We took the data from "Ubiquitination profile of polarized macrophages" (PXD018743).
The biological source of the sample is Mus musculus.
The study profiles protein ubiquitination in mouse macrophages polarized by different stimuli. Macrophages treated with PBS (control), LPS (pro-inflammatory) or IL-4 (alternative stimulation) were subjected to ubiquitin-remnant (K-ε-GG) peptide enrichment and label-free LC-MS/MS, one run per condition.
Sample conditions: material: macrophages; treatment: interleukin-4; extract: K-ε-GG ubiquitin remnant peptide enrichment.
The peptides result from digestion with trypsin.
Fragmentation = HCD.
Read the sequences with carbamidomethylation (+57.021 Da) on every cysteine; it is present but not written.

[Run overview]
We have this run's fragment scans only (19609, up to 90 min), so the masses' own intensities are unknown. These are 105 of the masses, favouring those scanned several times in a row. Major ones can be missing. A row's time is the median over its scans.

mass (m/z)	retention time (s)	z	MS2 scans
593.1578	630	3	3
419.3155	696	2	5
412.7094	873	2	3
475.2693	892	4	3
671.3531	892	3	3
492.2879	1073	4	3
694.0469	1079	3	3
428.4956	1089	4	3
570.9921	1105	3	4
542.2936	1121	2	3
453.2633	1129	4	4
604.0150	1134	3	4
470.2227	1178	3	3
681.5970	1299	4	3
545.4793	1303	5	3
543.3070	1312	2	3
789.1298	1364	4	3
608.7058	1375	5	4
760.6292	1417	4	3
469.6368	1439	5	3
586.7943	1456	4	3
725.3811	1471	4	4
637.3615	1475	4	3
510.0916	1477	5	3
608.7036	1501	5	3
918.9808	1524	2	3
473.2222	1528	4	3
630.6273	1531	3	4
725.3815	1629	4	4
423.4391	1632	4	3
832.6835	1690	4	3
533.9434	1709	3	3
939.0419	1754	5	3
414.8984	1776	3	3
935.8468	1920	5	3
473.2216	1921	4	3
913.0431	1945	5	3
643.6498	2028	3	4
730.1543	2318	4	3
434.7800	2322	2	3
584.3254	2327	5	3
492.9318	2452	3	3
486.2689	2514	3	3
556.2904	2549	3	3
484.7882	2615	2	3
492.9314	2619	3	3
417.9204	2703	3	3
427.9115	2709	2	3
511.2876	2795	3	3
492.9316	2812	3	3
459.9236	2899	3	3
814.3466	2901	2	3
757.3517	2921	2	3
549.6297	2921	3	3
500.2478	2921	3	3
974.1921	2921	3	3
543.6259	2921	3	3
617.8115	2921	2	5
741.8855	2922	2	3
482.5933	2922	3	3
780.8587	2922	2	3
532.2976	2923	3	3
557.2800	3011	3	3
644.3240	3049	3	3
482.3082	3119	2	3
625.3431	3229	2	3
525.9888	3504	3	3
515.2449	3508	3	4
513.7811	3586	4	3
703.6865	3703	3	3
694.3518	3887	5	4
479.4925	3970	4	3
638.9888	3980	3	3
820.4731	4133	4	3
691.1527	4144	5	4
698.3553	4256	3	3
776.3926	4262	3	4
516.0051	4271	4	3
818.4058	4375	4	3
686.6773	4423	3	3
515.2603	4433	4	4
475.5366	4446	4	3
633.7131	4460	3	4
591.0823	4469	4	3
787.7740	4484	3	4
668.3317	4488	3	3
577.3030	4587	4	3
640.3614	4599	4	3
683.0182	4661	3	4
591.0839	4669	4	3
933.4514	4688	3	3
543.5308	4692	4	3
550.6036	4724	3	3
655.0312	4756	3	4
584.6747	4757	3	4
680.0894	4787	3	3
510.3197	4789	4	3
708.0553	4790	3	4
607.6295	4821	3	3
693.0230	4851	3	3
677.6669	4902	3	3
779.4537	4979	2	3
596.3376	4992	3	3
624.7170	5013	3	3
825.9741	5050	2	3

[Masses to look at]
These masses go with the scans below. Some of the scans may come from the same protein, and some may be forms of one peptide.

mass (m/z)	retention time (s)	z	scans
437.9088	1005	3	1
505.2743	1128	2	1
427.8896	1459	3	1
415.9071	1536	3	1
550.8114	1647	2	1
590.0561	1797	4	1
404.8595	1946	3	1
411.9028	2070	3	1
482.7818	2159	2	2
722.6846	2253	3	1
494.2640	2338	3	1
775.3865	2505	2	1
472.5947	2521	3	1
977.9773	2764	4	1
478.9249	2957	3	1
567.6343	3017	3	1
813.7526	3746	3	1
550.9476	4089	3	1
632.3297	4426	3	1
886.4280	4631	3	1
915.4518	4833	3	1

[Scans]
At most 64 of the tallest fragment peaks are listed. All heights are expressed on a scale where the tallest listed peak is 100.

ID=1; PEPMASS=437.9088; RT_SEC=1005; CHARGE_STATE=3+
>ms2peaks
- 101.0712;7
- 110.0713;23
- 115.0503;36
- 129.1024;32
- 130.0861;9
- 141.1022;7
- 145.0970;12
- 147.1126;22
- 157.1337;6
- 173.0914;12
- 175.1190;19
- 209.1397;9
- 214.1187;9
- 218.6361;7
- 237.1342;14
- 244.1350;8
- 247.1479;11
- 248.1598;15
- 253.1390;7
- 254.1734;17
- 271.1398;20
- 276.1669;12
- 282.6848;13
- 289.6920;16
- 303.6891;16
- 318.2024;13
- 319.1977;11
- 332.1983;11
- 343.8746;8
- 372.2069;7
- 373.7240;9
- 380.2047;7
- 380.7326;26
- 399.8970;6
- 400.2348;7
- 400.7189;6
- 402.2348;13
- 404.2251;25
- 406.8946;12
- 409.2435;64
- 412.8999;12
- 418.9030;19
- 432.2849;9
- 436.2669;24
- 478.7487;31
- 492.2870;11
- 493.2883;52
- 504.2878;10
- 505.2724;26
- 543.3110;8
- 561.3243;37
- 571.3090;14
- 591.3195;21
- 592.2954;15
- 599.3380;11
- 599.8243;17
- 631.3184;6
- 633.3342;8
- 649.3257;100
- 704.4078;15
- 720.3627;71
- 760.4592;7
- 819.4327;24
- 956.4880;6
Top candidate: IK(gg)HVAGSTQTR
Posterior probability: 99%
Source protein: Protein Aster-B (Gramd1b, Q80TI0)
Annotated peaks:
m/z 175.1190: y1
m/z 276.1669: y2
m/z 404.2251: y3
m/z 505.2724: y4
m/z 253.1390: y4^2
m/z 649.3257: y6
m/z 720.3627: y7
m/z 819.4327: y8
m/z 956.4880: y9
m/z 478.7487: y9^2
m/z 493.2883: b3
m/z 247.1479: b3^2
m/z 332.1983: b5^2
m/z 244.1350: y4-18^2
m/z 631.3184: y6-18
m/z 209.1397: internal-HV-28
m/z 237.1342: internal-HV
m/z 380.2047: internal-K(gg)H
m/z 101.0712: immonium Q
m/z 110.0713: immonium H

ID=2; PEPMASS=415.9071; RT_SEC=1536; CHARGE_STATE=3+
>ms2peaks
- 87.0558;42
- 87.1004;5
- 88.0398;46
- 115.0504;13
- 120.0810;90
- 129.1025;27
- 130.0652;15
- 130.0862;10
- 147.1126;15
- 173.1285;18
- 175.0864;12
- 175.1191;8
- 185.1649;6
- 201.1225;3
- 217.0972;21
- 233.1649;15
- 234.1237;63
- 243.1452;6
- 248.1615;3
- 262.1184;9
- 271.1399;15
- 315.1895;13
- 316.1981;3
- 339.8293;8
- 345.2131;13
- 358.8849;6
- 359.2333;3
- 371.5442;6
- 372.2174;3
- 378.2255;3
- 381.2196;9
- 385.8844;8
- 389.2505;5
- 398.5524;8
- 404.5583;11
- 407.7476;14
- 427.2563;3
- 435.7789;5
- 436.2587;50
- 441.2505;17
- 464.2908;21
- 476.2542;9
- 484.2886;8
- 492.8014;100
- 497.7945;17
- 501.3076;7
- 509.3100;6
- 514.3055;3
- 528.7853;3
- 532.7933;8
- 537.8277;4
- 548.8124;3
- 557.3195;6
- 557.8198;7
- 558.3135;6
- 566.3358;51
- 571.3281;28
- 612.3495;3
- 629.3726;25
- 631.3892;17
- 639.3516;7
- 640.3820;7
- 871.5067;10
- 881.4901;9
Top candidate: NFLK(gg)QRPTK
Posterior probability: 99%
Source protein: 2'-5'-oligoadenylate synthase 1A (Oas1a, P11928)
Annotated peaks:
m/z 147.1126: y1
m/z 248.1615: y2
m/z 345.2131: y3
m/z 629.3726: y5
m/z 315.1895: y5^2
m/z 871.5067: y6
m/z 436.2587: y6^2
m/z 492.8014: y7^2
m/z 566.3358: y8^2
m/z 262.1184: b2
m/z 129.1025: y1-18
m/z 130.0862: y1-17
m/z 484.2886: y4-17
m/z 612.3495: y5-17
m/z 427.2563: y6-18^2
m/z 557.8198: y8-17^2
m/z 87.0558: a1
m/z 234.1237: a2
m/z 120.0810: immonium F

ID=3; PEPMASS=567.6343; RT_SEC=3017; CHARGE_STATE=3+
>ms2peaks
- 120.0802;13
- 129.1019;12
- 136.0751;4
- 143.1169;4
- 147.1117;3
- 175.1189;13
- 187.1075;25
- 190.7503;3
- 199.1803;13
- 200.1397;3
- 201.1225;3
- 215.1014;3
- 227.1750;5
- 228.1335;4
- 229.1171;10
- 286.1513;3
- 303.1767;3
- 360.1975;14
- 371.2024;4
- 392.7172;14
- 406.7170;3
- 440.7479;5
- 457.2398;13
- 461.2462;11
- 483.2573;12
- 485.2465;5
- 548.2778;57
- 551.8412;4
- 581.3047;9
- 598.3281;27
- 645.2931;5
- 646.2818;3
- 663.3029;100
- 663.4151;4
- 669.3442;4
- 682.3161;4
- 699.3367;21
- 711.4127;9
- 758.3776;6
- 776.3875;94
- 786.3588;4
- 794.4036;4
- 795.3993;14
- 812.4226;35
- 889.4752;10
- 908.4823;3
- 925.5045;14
Top candidate: DVK(gg)GANLLIDSTGQR
Posterior probability: 99%
Source protein: Mitogen-activated protein kinase kinase kinase 1 (Map3k1, P53349)
Annotated peaks:
m/z 175.1189: y1
m/z 303.1767: y2
m/z 360.1975: y3
m/z 461.2462: y4
m/z 548.2778: y5
m/z 663.3029: y6
m/z 776.3875: y7
m/z 889.4752: y8
m/z 215.1014: b2
m/z 457.2398: b3
m/z 699.3367: b6
m/z 812.4226: b7
m/z 406.7170: b7^2
m/z 925.5045: b8
m/z 286.1513: y2-17
m/z 645.2931: y6-18
m/z 646.2818: y6-17
m/z 758.3776: y7-18
m/z 682.3161: b6-17
m/z 795.3993: b7-17
m/z 908.4823: b8-17
m/z 187.1075: a2
m/z 199.1803: internal-LL-28
m/z 200.1397: internal-NL-28
m/z 201.1225: internal-ID-28
m/z 227.1750: internal-LL
m/z 228.1335: internal-NL
m/z 229.1171: internal-ID
m/z 371.2024: internal-K(gg)GA
m/z 485.2465: internal-K(gg)GAN

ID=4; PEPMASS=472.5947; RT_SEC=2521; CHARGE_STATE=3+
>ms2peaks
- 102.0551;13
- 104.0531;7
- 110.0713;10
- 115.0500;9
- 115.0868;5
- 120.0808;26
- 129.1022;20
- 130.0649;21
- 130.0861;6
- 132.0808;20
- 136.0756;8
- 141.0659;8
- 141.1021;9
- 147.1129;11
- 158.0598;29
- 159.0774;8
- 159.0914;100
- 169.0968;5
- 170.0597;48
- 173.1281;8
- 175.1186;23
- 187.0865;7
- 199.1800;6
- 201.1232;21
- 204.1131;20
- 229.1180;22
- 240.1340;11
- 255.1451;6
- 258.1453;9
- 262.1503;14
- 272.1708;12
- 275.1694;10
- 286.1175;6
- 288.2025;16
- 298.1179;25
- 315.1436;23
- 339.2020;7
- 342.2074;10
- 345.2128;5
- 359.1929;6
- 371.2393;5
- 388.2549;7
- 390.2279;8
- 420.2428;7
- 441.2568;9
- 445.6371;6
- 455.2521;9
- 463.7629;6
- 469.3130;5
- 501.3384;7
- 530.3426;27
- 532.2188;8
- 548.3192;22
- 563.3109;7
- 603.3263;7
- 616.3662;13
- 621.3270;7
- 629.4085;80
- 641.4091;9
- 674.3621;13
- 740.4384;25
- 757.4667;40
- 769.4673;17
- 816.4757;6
Top candidate: VEEK(gg)SIDLIQK
Posterior probability: 90%
Source protein: Choline-phosphate cytidylyltransferase A (Pcyt1a, P49586)
Annotated peaks:
m/z 147.1129: y1
m/z 275.1694: y2
m/z 388.2549: y3
m/z 501.3384: y4
m/z 616.3662: y5
m/z 816.4757: y7
m/z 229.1180: b2
m/z 129.1022: y1-18
m/z 130.0861: y1-17
m/z 258.1453: y2-17
m/z 201.1232: a2
m/z 102.0551: immonium E

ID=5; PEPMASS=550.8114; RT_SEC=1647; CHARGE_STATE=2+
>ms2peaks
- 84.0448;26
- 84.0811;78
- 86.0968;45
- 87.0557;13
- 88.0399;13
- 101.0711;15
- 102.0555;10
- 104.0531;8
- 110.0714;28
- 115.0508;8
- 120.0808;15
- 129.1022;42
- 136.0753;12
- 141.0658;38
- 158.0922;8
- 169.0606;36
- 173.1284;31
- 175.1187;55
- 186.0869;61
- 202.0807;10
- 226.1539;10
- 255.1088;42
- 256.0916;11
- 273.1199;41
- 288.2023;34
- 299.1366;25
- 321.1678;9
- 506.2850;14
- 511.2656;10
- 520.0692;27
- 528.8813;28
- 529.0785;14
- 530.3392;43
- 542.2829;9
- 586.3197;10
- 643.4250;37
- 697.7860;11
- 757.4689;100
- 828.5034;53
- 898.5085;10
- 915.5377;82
Top candidate: ANSANLK(gg)LR
Posterior probability: 99%
Source protein: Glucose-6-phosphate isomerase (Gpi, P06745)
Annotated peaks:
m/z 175.1187: y1
m/z 288.2023: y2
m/z 530.3392: y3
m/z 643.4250: y4
m/z 757.4689: y5
m/z 828.5034: y6
m/z 915.5377: y7
m/z 186.0869: b2
m/z 273.1199: b3
m/z 898.5085: y7-17
m/z 506.2850: y8-18^2
m/z 169.0606: b2-17
m/z 255.1088: b3-18
m/z 256.0916: b3-17
m/z 158.0922: a2
m/z 202.0807: internal-NS
m/z 86.0968: immonium L/I
m/z 87.0557: immonium N

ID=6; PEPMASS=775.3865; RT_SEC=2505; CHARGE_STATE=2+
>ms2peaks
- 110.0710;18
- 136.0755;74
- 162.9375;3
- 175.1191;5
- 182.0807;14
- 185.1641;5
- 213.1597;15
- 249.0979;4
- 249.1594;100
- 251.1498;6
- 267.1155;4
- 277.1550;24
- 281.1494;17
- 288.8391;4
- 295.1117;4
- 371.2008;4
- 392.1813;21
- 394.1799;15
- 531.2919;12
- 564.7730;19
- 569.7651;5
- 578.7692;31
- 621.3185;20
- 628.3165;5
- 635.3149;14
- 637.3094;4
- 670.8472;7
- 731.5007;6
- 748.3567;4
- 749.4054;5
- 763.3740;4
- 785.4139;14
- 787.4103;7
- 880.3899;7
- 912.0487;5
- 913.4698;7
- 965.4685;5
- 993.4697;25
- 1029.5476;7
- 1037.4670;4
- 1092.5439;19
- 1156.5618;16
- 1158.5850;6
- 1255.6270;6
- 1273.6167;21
Top candidate: none found

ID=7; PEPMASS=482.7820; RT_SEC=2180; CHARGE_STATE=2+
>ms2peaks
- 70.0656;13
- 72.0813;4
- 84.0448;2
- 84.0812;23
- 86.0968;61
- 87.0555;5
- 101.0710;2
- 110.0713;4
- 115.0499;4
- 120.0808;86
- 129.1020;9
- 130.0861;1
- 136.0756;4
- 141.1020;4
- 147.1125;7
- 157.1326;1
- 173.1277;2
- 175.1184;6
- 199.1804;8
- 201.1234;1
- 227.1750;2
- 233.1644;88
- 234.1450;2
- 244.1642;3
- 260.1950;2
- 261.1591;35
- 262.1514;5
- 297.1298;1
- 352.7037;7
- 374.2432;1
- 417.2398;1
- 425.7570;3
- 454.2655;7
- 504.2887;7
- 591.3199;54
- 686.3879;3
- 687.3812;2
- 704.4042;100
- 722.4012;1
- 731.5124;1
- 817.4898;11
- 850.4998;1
Top candidate: FLLSK(gg)SR
Posterior probability: 95%
Source protein: Solute carrier family 2, facilitated glucose transporter member 6 (Slc2a6, Q3UDF0)
Annotated peaks:
m/z 175.1184: y1
m/z 262.1514: y2
m/z 504.2887: y3
m/z 591.3199: y4
m/z 704.4042: y5
m/z 352.7037: y5^2
m/z 817.4898: y6
m/z 261.1591: b2
m/z 374.2432: b3
m/z 687.3812: y5-17
m/z 686.3879: b5-17
m/z 233.1644: a2
m/z 173.1277: internal-LS-28
m/z 199.1804: internal-LL-28
m/z 201.1234: internal-LS
m/z 227.1750: internal-LL
m/z 86.0968: immonium L/I
m/z 120.0808: immonium F

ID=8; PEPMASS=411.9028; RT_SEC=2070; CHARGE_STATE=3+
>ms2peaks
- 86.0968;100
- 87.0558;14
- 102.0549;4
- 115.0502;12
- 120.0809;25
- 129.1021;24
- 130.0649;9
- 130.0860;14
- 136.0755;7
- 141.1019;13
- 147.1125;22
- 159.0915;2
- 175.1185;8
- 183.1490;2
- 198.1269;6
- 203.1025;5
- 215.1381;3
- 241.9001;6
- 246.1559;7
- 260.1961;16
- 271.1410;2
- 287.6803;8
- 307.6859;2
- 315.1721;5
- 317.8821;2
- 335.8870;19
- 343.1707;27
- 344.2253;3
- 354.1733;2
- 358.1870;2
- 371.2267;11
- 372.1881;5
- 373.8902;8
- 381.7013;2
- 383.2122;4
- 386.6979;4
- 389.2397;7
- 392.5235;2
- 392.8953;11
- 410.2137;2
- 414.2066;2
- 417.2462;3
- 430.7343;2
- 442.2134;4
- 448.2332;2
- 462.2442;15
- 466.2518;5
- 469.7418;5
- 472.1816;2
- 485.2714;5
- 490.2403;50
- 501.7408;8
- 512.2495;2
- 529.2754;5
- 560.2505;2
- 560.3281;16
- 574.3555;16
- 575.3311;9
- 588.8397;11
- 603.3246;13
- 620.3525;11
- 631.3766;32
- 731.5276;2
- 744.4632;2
Top candidate: RGEFIK(gg)EIK
Posterior probability: 95%
Source protein: 2'-5'-oligoadenylate synthase 1A (Oas1a, P11928)
Annotated peaks:
m/z 147.1125: y1
m/z 260.1961: y2
m/z 389.2397: y3
m/z 631.3766: y4
m/z 744.4632: y5
m/z 343.1707: b3
m/z 490.2403: b4
m/z 603.3246: b5
m/z 129.1021: y1-18
m/z 130.0860: y1-17
m/z 371.2267: y3-18
m/z 462.2442: a4
m/z 575.3311: a5
m/z 372.1881: internal-K(gg)E
m/z 485.2714: internal-IK(gg)E
m/z 86.0968: immonium L/I
m/z 102.0549: immonium E
m/z 120.0809: immonium F

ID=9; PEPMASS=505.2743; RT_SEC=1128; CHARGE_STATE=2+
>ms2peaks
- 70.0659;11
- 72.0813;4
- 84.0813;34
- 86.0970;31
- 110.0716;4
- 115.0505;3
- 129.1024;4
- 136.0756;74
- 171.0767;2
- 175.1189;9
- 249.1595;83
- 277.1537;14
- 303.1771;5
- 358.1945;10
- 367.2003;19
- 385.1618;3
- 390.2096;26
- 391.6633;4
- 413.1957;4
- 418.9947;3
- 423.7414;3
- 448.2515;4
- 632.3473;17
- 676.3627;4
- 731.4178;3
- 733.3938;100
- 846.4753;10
Top candidate: YITK(gg)SGAR
Posterior probability: 99%
Source protein: Glucose-6-phosphate isomerase (Gpi, P06745)
Annotated peaks:
m/z 175.1189: y1
m/z 303.1771: y3
m/z 390.2096: y4
m/z 632.3473: y5
m/z 733.3938: y6
m/z 367.2003: y6^2
m/z 846.4753: y7
m/z 423.7414: y7^2
m/z 277.1537: b2
m/z 358.1945: y6-18^2
m/z 249.1595: a2
m/z 86.0970: immonium L/I
m/z 136.0756: immonium Y

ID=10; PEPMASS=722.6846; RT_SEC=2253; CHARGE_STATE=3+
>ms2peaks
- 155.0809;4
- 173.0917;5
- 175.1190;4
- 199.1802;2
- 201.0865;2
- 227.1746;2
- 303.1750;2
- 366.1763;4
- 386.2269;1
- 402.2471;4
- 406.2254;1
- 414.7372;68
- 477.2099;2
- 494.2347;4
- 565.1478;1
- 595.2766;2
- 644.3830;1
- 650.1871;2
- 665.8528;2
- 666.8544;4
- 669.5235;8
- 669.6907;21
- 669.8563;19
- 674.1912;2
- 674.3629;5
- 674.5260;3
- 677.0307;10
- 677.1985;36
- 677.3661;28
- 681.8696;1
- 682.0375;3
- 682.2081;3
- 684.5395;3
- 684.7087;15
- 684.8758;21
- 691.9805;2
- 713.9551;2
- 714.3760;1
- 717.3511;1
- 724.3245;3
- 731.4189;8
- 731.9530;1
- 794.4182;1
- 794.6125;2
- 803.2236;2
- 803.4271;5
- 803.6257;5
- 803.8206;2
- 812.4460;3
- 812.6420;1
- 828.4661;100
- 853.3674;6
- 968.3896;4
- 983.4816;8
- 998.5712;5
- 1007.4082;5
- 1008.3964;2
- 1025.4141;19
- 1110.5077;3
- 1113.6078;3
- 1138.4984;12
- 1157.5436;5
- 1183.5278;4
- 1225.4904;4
Top candidate: EAPGPNGATEEDGIPSK(gg)VQR
Posterior probability: 99%
Source protein: Choline-phosphate cytidylyltransferase A (Pcyt1a, P49586)
Annotated peaks:
m/z 175.1190: y1
m/z 303.1750: y2
m/z 402.2471: y3
m/z 644.3830: y4
m/z 731.4189: y5
m/z 828.4661: y6
m/z 414.7372: y6^2
m/z 998.5712: y8
m/z 1113.6078: y9
m/z 983.4816: y18^2
m/z 201.0865: b2
m/z 1225.4904: b13
m/z 406.2254: y6-17^2
m/z 173.0917: a2
m/z 155.0809: internal-PG
m/z 366.1763: internal-PGPN
m/z 494.2347: internal-PGPNGA

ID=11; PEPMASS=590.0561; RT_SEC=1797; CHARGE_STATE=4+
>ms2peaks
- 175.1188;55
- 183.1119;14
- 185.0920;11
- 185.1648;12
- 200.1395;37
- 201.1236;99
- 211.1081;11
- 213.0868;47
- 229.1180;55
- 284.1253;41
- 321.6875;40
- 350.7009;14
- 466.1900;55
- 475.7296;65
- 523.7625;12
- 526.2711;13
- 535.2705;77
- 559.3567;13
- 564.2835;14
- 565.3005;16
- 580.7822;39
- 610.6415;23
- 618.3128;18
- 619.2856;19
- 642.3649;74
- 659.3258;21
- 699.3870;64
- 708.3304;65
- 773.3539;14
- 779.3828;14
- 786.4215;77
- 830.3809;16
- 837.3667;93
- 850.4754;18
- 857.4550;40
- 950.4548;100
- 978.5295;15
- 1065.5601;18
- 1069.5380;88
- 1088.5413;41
Top candidate: AKPSPEHAPTISAPDASGPQK(gg)R as its M+1 isotope
Posterior probability: 90%
Source protein: Peroxisomal biogenesis factor 19 (Pex19, Q8VCI5)
Annotated peaks:
m/z 175.1188: y1
m/z 642.3649: y4
m/z 321.6875: y4^2
m/z 699.3870: y5
m/z 786.4215: y6
m/z 857.4550: y7
m/z 1069.5380: y9
m/z 535.2705: y9^2
m/z 200.1395: b2
m/z 565.3005: b11^2
m/z 526.2711: y9-18^2
m/z 183.1119: b2-17
m/z 284.1253: internal-APD
m/z 619.2856: internal-PSPEHA

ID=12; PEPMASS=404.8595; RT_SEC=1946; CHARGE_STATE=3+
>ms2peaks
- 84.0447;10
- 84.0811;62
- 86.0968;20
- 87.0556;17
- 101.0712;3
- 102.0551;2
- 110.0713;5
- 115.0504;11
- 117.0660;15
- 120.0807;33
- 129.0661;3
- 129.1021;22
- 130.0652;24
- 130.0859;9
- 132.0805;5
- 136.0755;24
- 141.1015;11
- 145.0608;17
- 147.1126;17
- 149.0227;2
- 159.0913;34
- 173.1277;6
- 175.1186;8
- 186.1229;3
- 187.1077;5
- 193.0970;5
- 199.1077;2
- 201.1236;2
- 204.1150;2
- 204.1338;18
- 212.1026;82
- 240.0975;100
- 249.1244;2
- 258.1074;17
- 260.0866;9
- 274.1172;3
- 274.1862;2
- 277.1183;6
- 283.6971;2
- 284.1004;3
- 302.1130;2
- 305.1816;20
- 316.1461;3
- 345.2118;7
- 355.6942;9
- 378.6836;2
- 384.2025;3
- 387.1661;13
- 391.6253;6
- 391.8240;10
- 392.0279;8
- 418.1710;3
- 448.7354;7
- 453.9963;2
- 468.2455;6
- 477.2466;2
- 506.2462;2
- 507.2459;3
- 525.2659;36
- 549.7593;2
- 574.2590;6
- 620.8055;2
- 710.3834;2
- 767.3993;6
Top candidate: SGDWK(gg)GYTGK
Posterior probability: 99%
Source protein: Glucose-6-phosphate isomerase (Gpi, P06745)
Annotated peaks:
m/z 147.1126: y1
m/z 204.1338: y2
m/z 305.1816: y3
m/z 468.2455: y4
m/z 525.2659: y5
m/z 767.3993: y6
m/z 384.2025: y6^2
m/z 477.2466: y7^2
m/z 145.0608: b2
m/z 260.0866: b3
m/z 129.1021: y1-18
m/z 130.0859: y1-17
m/z 186.1229: y2-18
m/z 187.1077: y2-17
m/z 117.0660: a2
m/z 84.0811: immonium K-17
m/z 136.0755: immonium Y
m/z 159.0913: immonium W

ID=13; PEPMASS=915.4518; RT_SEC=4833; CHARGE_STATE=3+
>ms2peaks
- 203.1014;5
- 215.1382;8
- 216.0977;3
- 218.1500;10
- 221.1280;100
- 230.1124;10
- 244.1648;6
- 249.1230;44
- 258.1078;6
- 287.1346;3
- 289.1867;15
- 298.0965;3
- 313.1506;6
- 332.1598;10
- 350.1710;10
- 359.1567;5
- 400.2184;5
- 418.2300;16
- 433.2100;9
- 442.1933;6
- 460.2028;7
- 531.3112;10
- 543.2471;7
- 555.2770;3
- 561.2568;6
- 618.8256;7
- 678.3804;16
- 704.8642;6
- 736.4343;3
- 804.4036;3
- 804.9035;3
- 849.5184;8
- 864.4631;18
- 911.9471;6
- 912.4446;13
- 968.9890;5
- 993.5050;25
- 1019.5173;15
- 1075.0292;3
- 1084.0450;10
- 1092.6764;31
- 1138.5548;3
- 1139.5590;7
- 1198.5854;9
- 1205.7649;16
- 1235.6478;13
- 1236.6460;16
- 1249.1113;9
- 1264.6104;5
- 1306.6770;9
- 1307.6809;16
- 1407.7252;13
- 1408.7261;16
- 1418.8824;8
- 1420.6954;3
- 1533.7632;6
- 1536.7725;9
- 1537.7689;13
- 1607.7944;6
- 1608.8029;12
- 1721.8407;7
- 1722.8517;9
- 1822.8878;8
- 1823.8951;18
Top candidate: TFTTQETITNAETAK(gg)EWFLEAAK
Posterior probability: 99%
Source protein: Glucose-6-phosphate isomerase (Gpi, P06745)
Annotated peaks:
m/z 218.1500: y2
m/z 289.1867: y3
m/z 418.2300: y4
m/z 531.3112: y5
m/z 678.3804: y6
m/z 864.4631: y7
m/z 993.5050: y8
m/z 1235.6478: y9
m/z 1306.6770: y10
m/z 1407.7252: y11
m/z 1536.7725: y12
m/z 1607.7944: y13
m/z 804.4036: y13^2
m/z 1721.8407: y14
m/z 1822.8878: y15
m/z 911.9471: y15^2
m/z 249.1230: b2
m/z 350.1710: b3
m/z 400.2184: y4-18
m/z 1075.0292: y18-17^2
m/z 1138.5548: y19-18^2
m/z 332.1598: b3-18
m/z 433.2100: b4-18
m/z 561.2568: b5-18
m/z 221.1280: a2
m/z 203.1014: internal-TT
m/z 215.1382: internal-TI
m/z 216.0977: internal-TN
m/z 230.1124: internal-TQ
m/z 258.1078: internal-QE
m/z 287.1346: internal-TNA
m/z 359.1567: internal-TQE
m/z 460.2028: internal-TTQE
m/z 804.9035: y13^2+i
m/z 912.4446: y15^2+i
m/z 1236.6460: y9+i
m/z 1408.7261: y11+i
m/z 1537.7689: y12+i
m/z 1608.8029: y13+i
m/z 1722.8517: y14+i

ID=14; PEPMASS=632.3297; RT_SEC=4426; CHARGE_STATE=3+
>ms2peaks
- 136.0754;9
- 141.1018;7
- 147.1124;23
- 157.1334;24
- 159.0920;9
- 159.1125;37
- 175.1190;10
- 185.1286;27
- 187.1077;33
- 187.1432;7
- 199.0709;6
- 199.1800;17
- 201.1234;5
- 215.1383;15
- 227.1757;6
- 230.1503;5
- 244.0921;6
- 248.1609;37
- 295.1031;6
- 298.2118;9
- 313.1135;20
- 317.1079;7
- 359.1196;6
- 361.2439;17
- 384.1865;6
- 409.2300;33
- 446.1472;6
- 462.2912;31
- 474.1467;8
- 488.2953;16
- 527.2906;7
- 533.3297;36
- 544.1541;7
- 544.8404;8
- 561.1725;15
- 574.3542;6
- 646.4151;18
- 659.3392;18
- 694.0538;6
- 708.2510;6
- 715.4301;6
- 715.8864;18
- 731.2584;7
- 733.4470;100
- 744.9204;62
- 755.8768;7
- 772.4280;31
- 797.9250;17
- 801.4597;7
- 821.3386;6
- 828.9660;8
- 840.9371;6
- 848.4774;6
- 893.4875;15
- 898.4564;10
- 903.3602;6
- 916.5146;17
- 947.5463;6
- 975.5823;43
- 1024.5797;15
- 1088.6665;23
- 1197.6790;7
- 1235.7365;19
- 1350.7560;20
Top candidate: VSDNEDFLK(gg)SLATLTK
Posterior probability: 99%
Source protein: Protein-arginine deiminase type-4 (Padi4, Q9Z183)
Annotated peaks:
m/z 147.1124: y1
m/z 248.1609: y2
m/z 361.2439: y3
m/z 462.2912: y4
m/z 533.3297: y5
m/z 646.4151: y6
m/z 733.4470: y7
m/z 975.5823: y8
m/z 488.2953: y8^2
m/z 1088.6665: y9
m/z 544.8404: y9^2
m/z 1235.7365: y10
m/z 1350.7560: y11
m/z 898.4564: y15^2
m/z 187.1077: b2
m/z 230.1503: y2-18
m/z 715.4301: y7-18
m/z 159.1125: a2
m/z 157.1334: internal-LA-28
m/z 185.1286: internal-LA
m/z 187.1432: internal-TL-28
m/z 201.1234: internal-SL
m/z 215.1383: internal-TL
m/z 244.0921: internal-NE
m/z 317.1079: internal-SDN
m/z 359.1196: internal-DNE
m/z 474.1467: internal-DNED

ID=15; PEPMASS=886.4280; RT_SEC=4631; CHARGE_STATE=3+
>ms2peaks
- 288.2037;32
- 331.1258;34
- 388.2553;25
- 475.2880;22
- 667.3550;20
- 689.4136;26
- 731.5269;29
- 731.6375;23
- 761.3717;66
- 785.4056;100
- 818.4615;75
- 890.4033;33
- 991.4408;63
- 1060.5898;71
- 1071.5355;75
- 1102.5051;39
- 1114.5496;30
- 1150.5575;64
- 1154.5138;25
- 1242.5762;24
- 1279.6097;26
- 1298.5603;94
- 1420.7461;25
Top candidate: VGSDASSQQEFTSCLK(gg)ETLSGLAK
Posterior probability: 90%
Source protein: Peroxisomal biogenesis factor 19 (Pex19, Q8VCI5)
Annotated peaks:
m/z 388.2553: y4
m/z 475.2880: y5
m/z 689.4136: y7
m/z 818.4615: y8
m/z 1060.5898: y9
m/z 667.3550: y11^2
m/z 1420.7461: y12
m/z 1114.5496: y19^2
m/z 1279.6097: y23^2
m/z 1242.5762: y22-17^2
m/z 331.1258: internal-GSDA

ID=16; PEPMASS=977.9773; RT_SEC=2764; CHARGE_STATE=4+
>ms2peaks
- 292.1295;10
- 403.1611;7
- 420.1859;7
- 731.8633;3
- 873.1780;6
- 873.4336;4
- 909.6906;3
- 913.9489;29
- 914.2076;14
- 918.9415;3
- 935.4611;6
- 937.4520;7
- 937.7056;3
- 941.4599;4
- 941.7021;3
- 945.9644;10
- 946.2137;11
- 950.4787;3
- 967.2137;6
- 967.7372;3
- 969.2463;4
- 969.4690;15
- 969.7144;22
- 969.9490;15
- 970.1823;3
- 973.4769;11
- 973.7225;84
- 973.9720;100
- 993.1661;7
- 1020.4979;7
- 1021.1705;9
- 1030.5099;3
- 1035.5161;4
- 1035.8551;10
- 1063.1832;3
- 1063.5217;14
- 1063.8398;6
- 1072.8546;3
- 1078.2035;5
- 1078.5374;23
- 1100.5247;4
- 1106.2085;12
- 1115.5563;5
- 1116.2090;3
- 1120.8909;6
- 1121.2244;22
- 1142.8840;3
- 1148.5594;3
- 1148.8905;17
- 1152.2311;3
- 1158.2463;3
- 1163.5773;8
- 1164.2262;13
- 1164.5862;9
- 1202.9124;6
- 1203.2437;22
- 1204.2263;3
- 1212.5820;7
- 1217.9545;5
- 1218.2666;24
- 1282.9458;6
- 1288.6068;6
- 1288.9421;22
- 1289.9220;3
Top candidate: unidentified

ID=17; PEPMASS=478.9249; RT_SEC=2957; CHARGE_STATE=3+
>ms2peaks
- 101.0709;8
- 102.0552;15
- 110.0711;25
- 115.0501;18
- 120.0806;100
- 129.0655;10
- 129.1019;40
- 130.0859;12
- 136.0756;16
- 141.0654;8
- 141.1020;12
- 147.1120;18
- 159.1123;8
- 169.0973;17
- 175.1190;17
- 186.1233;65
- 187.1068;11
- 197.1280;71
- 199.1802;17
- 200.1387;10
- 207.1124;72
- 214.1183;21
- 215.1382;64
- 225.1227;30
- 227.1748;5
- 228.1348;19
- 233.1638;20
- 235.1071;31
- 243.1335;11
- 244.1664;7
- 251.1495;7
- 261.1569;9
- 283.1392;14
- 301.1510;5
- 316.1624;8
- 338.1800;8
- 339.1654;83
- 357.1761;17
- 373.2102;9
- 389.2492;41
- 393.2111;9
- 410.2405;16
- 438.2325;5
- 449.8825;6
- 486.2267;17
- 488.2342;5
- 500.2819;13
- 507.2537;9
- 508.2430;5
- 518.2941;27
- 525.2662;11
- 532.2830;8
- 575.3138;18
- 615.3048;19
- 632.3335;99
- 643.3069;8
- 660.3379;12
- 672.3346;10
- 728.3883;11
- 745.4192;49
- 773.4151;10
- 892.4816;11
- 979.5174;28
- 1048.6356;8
Top candidate: ELNVSFINEK(gg)K
Posterior probability: 99%
Source protein: Choline-phosphate cytidylyltransferase A (Pcyt1a, P49586) (or a close relative)
Annotated peaks:
m/z 147.1120: y1
m/z 389.2492: y2
m/z 518.2941: y3
m/z 632.3335: y4
m/z 745.4192: y5
m/z 373.2102: y5^2
m/z 892.4816: y6
m/z 979.5174: y7
m/z 243.1335: b2
m/z 357.1761: b3
m/z 129.1019: y1-18
m/z 130.0859: y1-17
m/z 500.2819: y3-18
m/z 615.3048: y4-17
m/z 728.3883: y5-17
m/z 225.1227: b2-18
m/z 339.1654: b3-18
m/z 438.2325: b4-18
m/z 525.2662: b5-18
m/z 672.3346: b6-18
m/z 102.0552: a1
m/z 215.1382: a2
m/z 159.1123: internal-VS-28
m/z 169.0973: internal-VS-18
m/z 186.1233: internal-NV-28
m/z 187.1068: internal-VS
m/z 200.1387: internal-LN-28
m/z 207.1124: internal-SF-28
m/z 214.1183: internal-NV
m/z 228.1348: internal-LN
m/z 233.1638: internal-FI-28
m/z 235.1071: internal-SF
m/z 261.1569: internal-FI
m/z 283.1392: internal-NVS-18
m/z 301.1510: internal-NVS
m/z 486.2267: internal-NEK(gg)
m/z 120.0806: immonium F

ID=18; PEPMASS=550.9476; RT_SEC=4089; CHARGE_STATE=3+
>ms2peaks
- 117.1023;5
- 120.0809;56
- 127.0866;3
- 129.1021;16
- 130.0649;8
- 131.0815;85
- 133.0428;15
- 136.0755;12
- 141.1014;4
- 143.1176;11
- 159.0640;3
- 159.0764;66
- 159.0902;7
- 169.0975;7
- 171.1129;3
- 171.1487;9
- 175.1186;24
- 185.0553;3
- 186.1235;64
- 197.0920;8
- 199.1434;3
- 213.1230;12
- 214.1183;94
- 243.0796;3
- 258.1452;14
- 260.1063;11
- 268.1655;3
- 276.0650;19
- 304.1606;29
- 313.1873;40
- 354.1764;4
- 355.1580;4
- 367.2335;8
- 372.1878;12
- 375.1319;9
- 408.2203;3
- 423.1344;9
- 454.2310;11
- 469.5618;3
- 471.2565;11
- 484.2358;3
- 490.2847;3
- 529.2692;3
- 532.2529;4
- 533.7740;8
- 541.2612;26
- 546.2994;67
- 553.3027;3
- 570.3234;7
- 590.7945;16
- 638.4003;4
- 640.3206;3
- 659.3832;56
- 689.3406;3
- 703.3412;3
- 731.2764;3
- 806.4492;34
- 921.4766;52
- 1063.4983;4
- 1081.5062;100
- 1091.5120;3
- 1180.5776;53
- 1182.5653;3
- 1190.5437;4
Top candidate: SAVNVVCDFLK(gg)ER
Posterior probability: 99%
Source protein: 2'-5'-oligoadenylate synthase 1A (Oas1a, P11928)
Annotated peaks:
m/z 175.1186: y1
m/z 304.1606: y2
m/z 546.2994: y3
m/z 659.3832: y4
m/z 806.4492: y5
m/z 921.4766: y6
m/z 1081.5062: y7
m/z 541.2612: y7^2
m/z 1180.5776: y8
m/z 590.7945: y8^2
m/z 640.3206: y9^2
m/z 159.0764: b2
m/z 258.1452: b3
m/z 372.1878: b4
m/z 471.2565: b5
m/z 570.3234: b6
m/z 529.2692: y3-17
m/z 1063.4983: y7-18
m/z 532.2529: y7-18^2
m/z 354.1764: b4-18
m/z 355.1580: b4-17
m/z 454.2310: b5-17
m/z 553.3027: b6-17
m/z 131.0815: a2
m/z 143.1176: internal-AV-28
m/z 171.1129: internal-AV
m/z 171.1487: internal-VV-28
m/z 186.1235: internal-VN-28
m/z 199.1434: internal-VV
m/z 214.1183: internal-VN
m/z 260.1063: internal-VC
m/z 276.0650: internal-CD
m/z 313.1873: internal-VNV
m/z 375.1319: internal-VCD
m/z 423.1344: internal-CDF
m/z 120.0809: immonium F
m/z 133.0428: immonium C(cam)

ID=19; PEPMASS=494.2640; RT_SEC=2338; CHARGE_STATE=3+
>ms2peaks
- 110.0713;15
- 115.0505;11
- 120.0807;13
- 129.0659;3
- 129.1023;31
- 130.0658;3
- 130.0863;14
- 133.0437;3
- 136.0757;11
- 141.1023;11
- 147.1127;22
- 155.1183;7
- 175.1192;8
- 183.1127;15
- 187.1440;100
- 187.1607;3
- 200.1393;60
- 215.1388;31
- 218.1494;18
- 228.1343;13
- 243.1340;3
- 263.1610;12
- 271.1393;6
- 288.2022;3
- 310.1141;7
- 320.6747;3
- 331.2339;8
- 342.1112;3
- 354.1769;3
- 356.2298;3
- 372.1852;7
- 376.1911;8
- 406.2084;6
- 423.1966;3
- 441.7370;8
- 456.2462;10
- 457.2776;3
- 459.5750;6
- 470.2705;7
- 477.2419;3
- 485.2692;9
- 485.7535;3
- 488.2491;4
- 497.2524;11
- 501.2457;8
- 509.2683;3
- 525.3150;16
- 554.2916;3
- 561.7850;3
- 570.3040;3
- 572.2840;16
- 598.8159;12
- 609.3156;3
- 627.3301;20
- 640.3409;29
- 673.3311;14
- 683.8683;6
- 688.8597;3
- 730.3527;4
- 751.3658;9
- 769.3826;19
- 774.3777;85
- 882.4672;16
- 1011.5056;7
Top candidate: NLK(gg)ELEDGHLAK
Posterior probability: 99%
Source protein: Nuclear valosin-containing protein-like (Nvl, Q9DBY8)
Annotated peaks:
m/z 147.1127: y1
m/z 218.1494: y2
m/z 331.2339: y3
m/z 525.3150: y5
m/z 263.1610: y5^2
m/z 640.3409: y6
m/z 320.6747: y6^2
m/z 769.3826: y7
m/z 882.4672: y8
m/z 441.7370: y8^2
m/z 1011.5056: y9
m/z 627.3301: y10^2
m/z 683.8683: y11^2
m/z 456.2462: y11^3
m/z 228.1343: b2
m/z 470.2705: b3
m/z 129.1023: y1-18
m/z 130.0863: y1-17
m/z 751.3658: y7-18
m/z 376.1911: y7-18^2
m/z 497.2524: y9-18^2
m/z 200.1393: a2
m/z 310.1141: internal-DGH
m/z 423.1966: internal-DGHL
m/z 485.2692: internal-LK(gg)E
m/z 110.0713: immonium H

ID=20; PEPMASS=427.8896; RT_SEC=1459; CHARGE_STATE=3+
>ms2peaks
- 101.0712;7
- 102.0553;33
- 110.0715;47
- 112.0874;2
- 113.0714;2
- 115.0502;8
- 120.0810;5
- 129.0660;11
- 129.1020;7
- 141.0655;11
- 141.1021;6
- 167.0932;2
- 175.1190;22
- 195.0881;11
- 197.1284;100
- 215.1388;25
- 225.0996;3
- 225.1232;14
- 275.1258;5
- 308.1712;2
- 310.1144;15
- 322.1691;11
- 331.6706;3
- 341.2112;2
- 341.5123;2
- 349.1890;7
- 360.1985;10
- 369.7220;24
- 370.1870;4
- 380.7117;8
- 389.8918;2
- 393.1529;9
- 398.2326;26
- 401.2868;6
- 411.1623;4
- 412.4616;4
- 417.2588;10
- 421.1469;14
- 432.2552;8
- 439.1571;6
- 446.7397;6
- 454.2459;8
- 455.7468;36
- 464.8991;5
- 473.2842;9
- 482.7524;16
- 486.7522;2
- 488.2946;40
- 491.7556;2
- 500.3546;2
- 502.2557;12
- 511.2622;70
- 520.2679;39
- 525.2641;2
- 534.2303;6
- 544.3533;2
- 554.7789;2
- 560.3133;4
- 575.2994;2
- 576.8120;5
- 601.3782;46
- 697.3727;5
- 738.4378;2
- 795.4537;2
Top candidate: ELEDGHLAK(gg)R
Posterior probability: 99%
Source protein: Nuclear valosin-containing protein-like (Nvl, Q9DBY8)
Annotated peaks:
m/z 175.1190: y1
m/z 417.2588: y2
m/z 488.2946: y3
m/z 601.3782: y4
m/z 738.4378: y5
m/z 369.7220: y5^2
m/z 795.4537: y6
m/z 398.2326: y6^2
m/z 455.7468: y7^2
m/z 520.2679: y8^2
m/z 576.8120: y9^2
m/z 446.7397: y7-18^2
m/z 511.2622: y8-18^2
m/z 225.1232: b2-18
m/z 102.0553: a1
m/z 215.1388: a2
m/z 167.0932: internal-GH-28
m/z 195.0881: internal-GH
m/z 308.1712: internal-GHL
m/z 310.1144: internal-DGH
m/z 439.1571: internal-EDGH
m/z 110.0715: immonium H
m/z 112.0874: immonium R-17

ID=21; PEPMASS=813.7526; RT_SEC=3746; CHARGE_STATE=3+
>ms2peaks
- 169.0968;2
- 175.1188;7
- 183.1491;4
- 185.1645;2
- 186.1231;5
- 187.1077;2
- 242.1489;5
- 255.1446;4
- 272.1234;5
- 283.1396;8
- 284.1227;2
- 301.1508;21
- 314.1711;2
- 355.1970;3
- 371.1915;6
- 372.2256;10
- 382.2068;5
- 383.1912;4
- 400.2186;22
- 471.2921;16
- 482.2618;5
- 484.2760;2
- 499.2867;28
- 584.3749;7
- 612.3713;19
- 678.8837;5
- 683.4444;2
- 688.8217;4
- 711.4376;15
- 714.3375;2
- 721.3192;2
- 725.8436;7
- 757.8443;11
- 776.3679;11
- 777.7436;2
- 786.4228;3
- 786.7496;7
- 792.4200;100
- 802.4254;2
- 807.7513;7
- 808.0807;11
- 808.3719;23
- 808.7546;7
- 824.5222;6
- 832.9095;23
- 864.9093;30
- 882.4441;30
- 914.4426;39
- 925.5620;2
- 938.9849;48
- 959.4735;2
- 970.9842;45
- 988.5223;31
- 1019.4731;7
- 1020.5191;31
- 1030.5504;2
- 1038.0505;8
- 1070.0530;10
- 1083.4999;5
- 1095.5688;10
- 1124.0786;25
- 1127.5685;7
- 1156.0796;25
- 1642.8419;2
Top candidate: unknown

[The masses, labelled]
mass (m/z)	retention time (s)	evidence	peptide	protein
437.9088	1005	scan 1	IK(gg)HVAGSTQTR	Gramd1b
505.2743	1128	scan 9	YITK(gg)SGAR	Gpi
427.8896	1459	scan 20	ELEDGHLAK(gg)R	Nvl
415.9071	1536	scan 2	NFLK(gg)QRPTK	Oas1a
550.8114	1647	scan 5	ANSANLK(gg)LR	Gpi
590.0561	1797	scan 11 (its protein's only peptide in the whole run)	AKPSPEHAPTISAPDASGPQK(gg)R as its M+1 isotope	Pex19 (rests on one peptide)
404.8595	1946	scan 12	SGDWK(gg)GYTGK	Gpi
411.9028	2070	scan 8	RGEFIK(gg)EIK	Oas1a
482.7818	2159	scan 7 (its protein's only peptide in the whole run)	FLLSK(gg)SR	Slc2a6 (rests on one peptide)
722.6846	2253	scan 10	EAPGPNGATEEDGIPSK(gg)VQR	Pcyt1a
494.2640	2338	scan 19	NLK(gg)ELEDGHLAK	Nvl
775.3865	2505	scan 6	unknown	-
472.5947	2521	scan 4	VEEK(gg)SIDLIQK	Pcyt1a
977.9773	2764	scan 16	unknown	-
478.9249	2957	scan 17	ELNVSFINEK(gg)K	Pcyt1a (or a close relative)
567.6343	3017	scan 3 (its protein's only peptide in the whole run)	DVK(gg)GANLLIDSTGQR	Map3k1 (rests on one peptide)
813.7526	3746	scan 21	unknown	-
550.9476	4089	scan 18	SAVNVVCDFLK(gg)ER	Oas1a
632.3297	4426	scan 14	VSDNEDFLK(gg)SLATLTK	Padi4
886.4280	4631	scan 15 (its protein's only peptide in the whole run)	VGSDASSQQEFTSCLK(gg)ETLSGLAK	Pex19 (rests on one peptide)
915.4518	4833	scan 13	TFTTQETITNAETAK(gg)EWFLEAAK	Gpi

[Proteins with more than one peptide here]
- Scans 2, 8 and 18: 3 peptides of 2'-5'-oligoadenylate synthase 1A (Oas1a, P11928). These scans cover residues 33-45, 96-104 and 197-205 of its 367 residues.
- Scans 4, 10 and 17: 3 peptides of Choline-phosphate cytidylyltransferase A (Pcyt1a, P49586). These scans cover residues 17-36, 229-239 and 267-277 of its 367 residues. 1 of the peptides could also come from a close relative.
- Scans 5, 9, 12 and 13: 4 peptides of Glucose-6-phosphate isomerase (Gpi, P06745). These scans cover residues 19-27, 138-147, 212-234 and 363-370 of its 558 residues.
- Scans 11 and 15: 2 peptides of Peroxisomal biogenesis factor 19 (Pex19, Q8VCI5). These scans cover residues 32-53 and 115-138 of its 299 residues.
- Scans 19 and 20: 2 peptides of Nuclear valosin-containing protein-like (Nvl, Q9DBY8). These scans cover residues 74-86 of its 855 residues.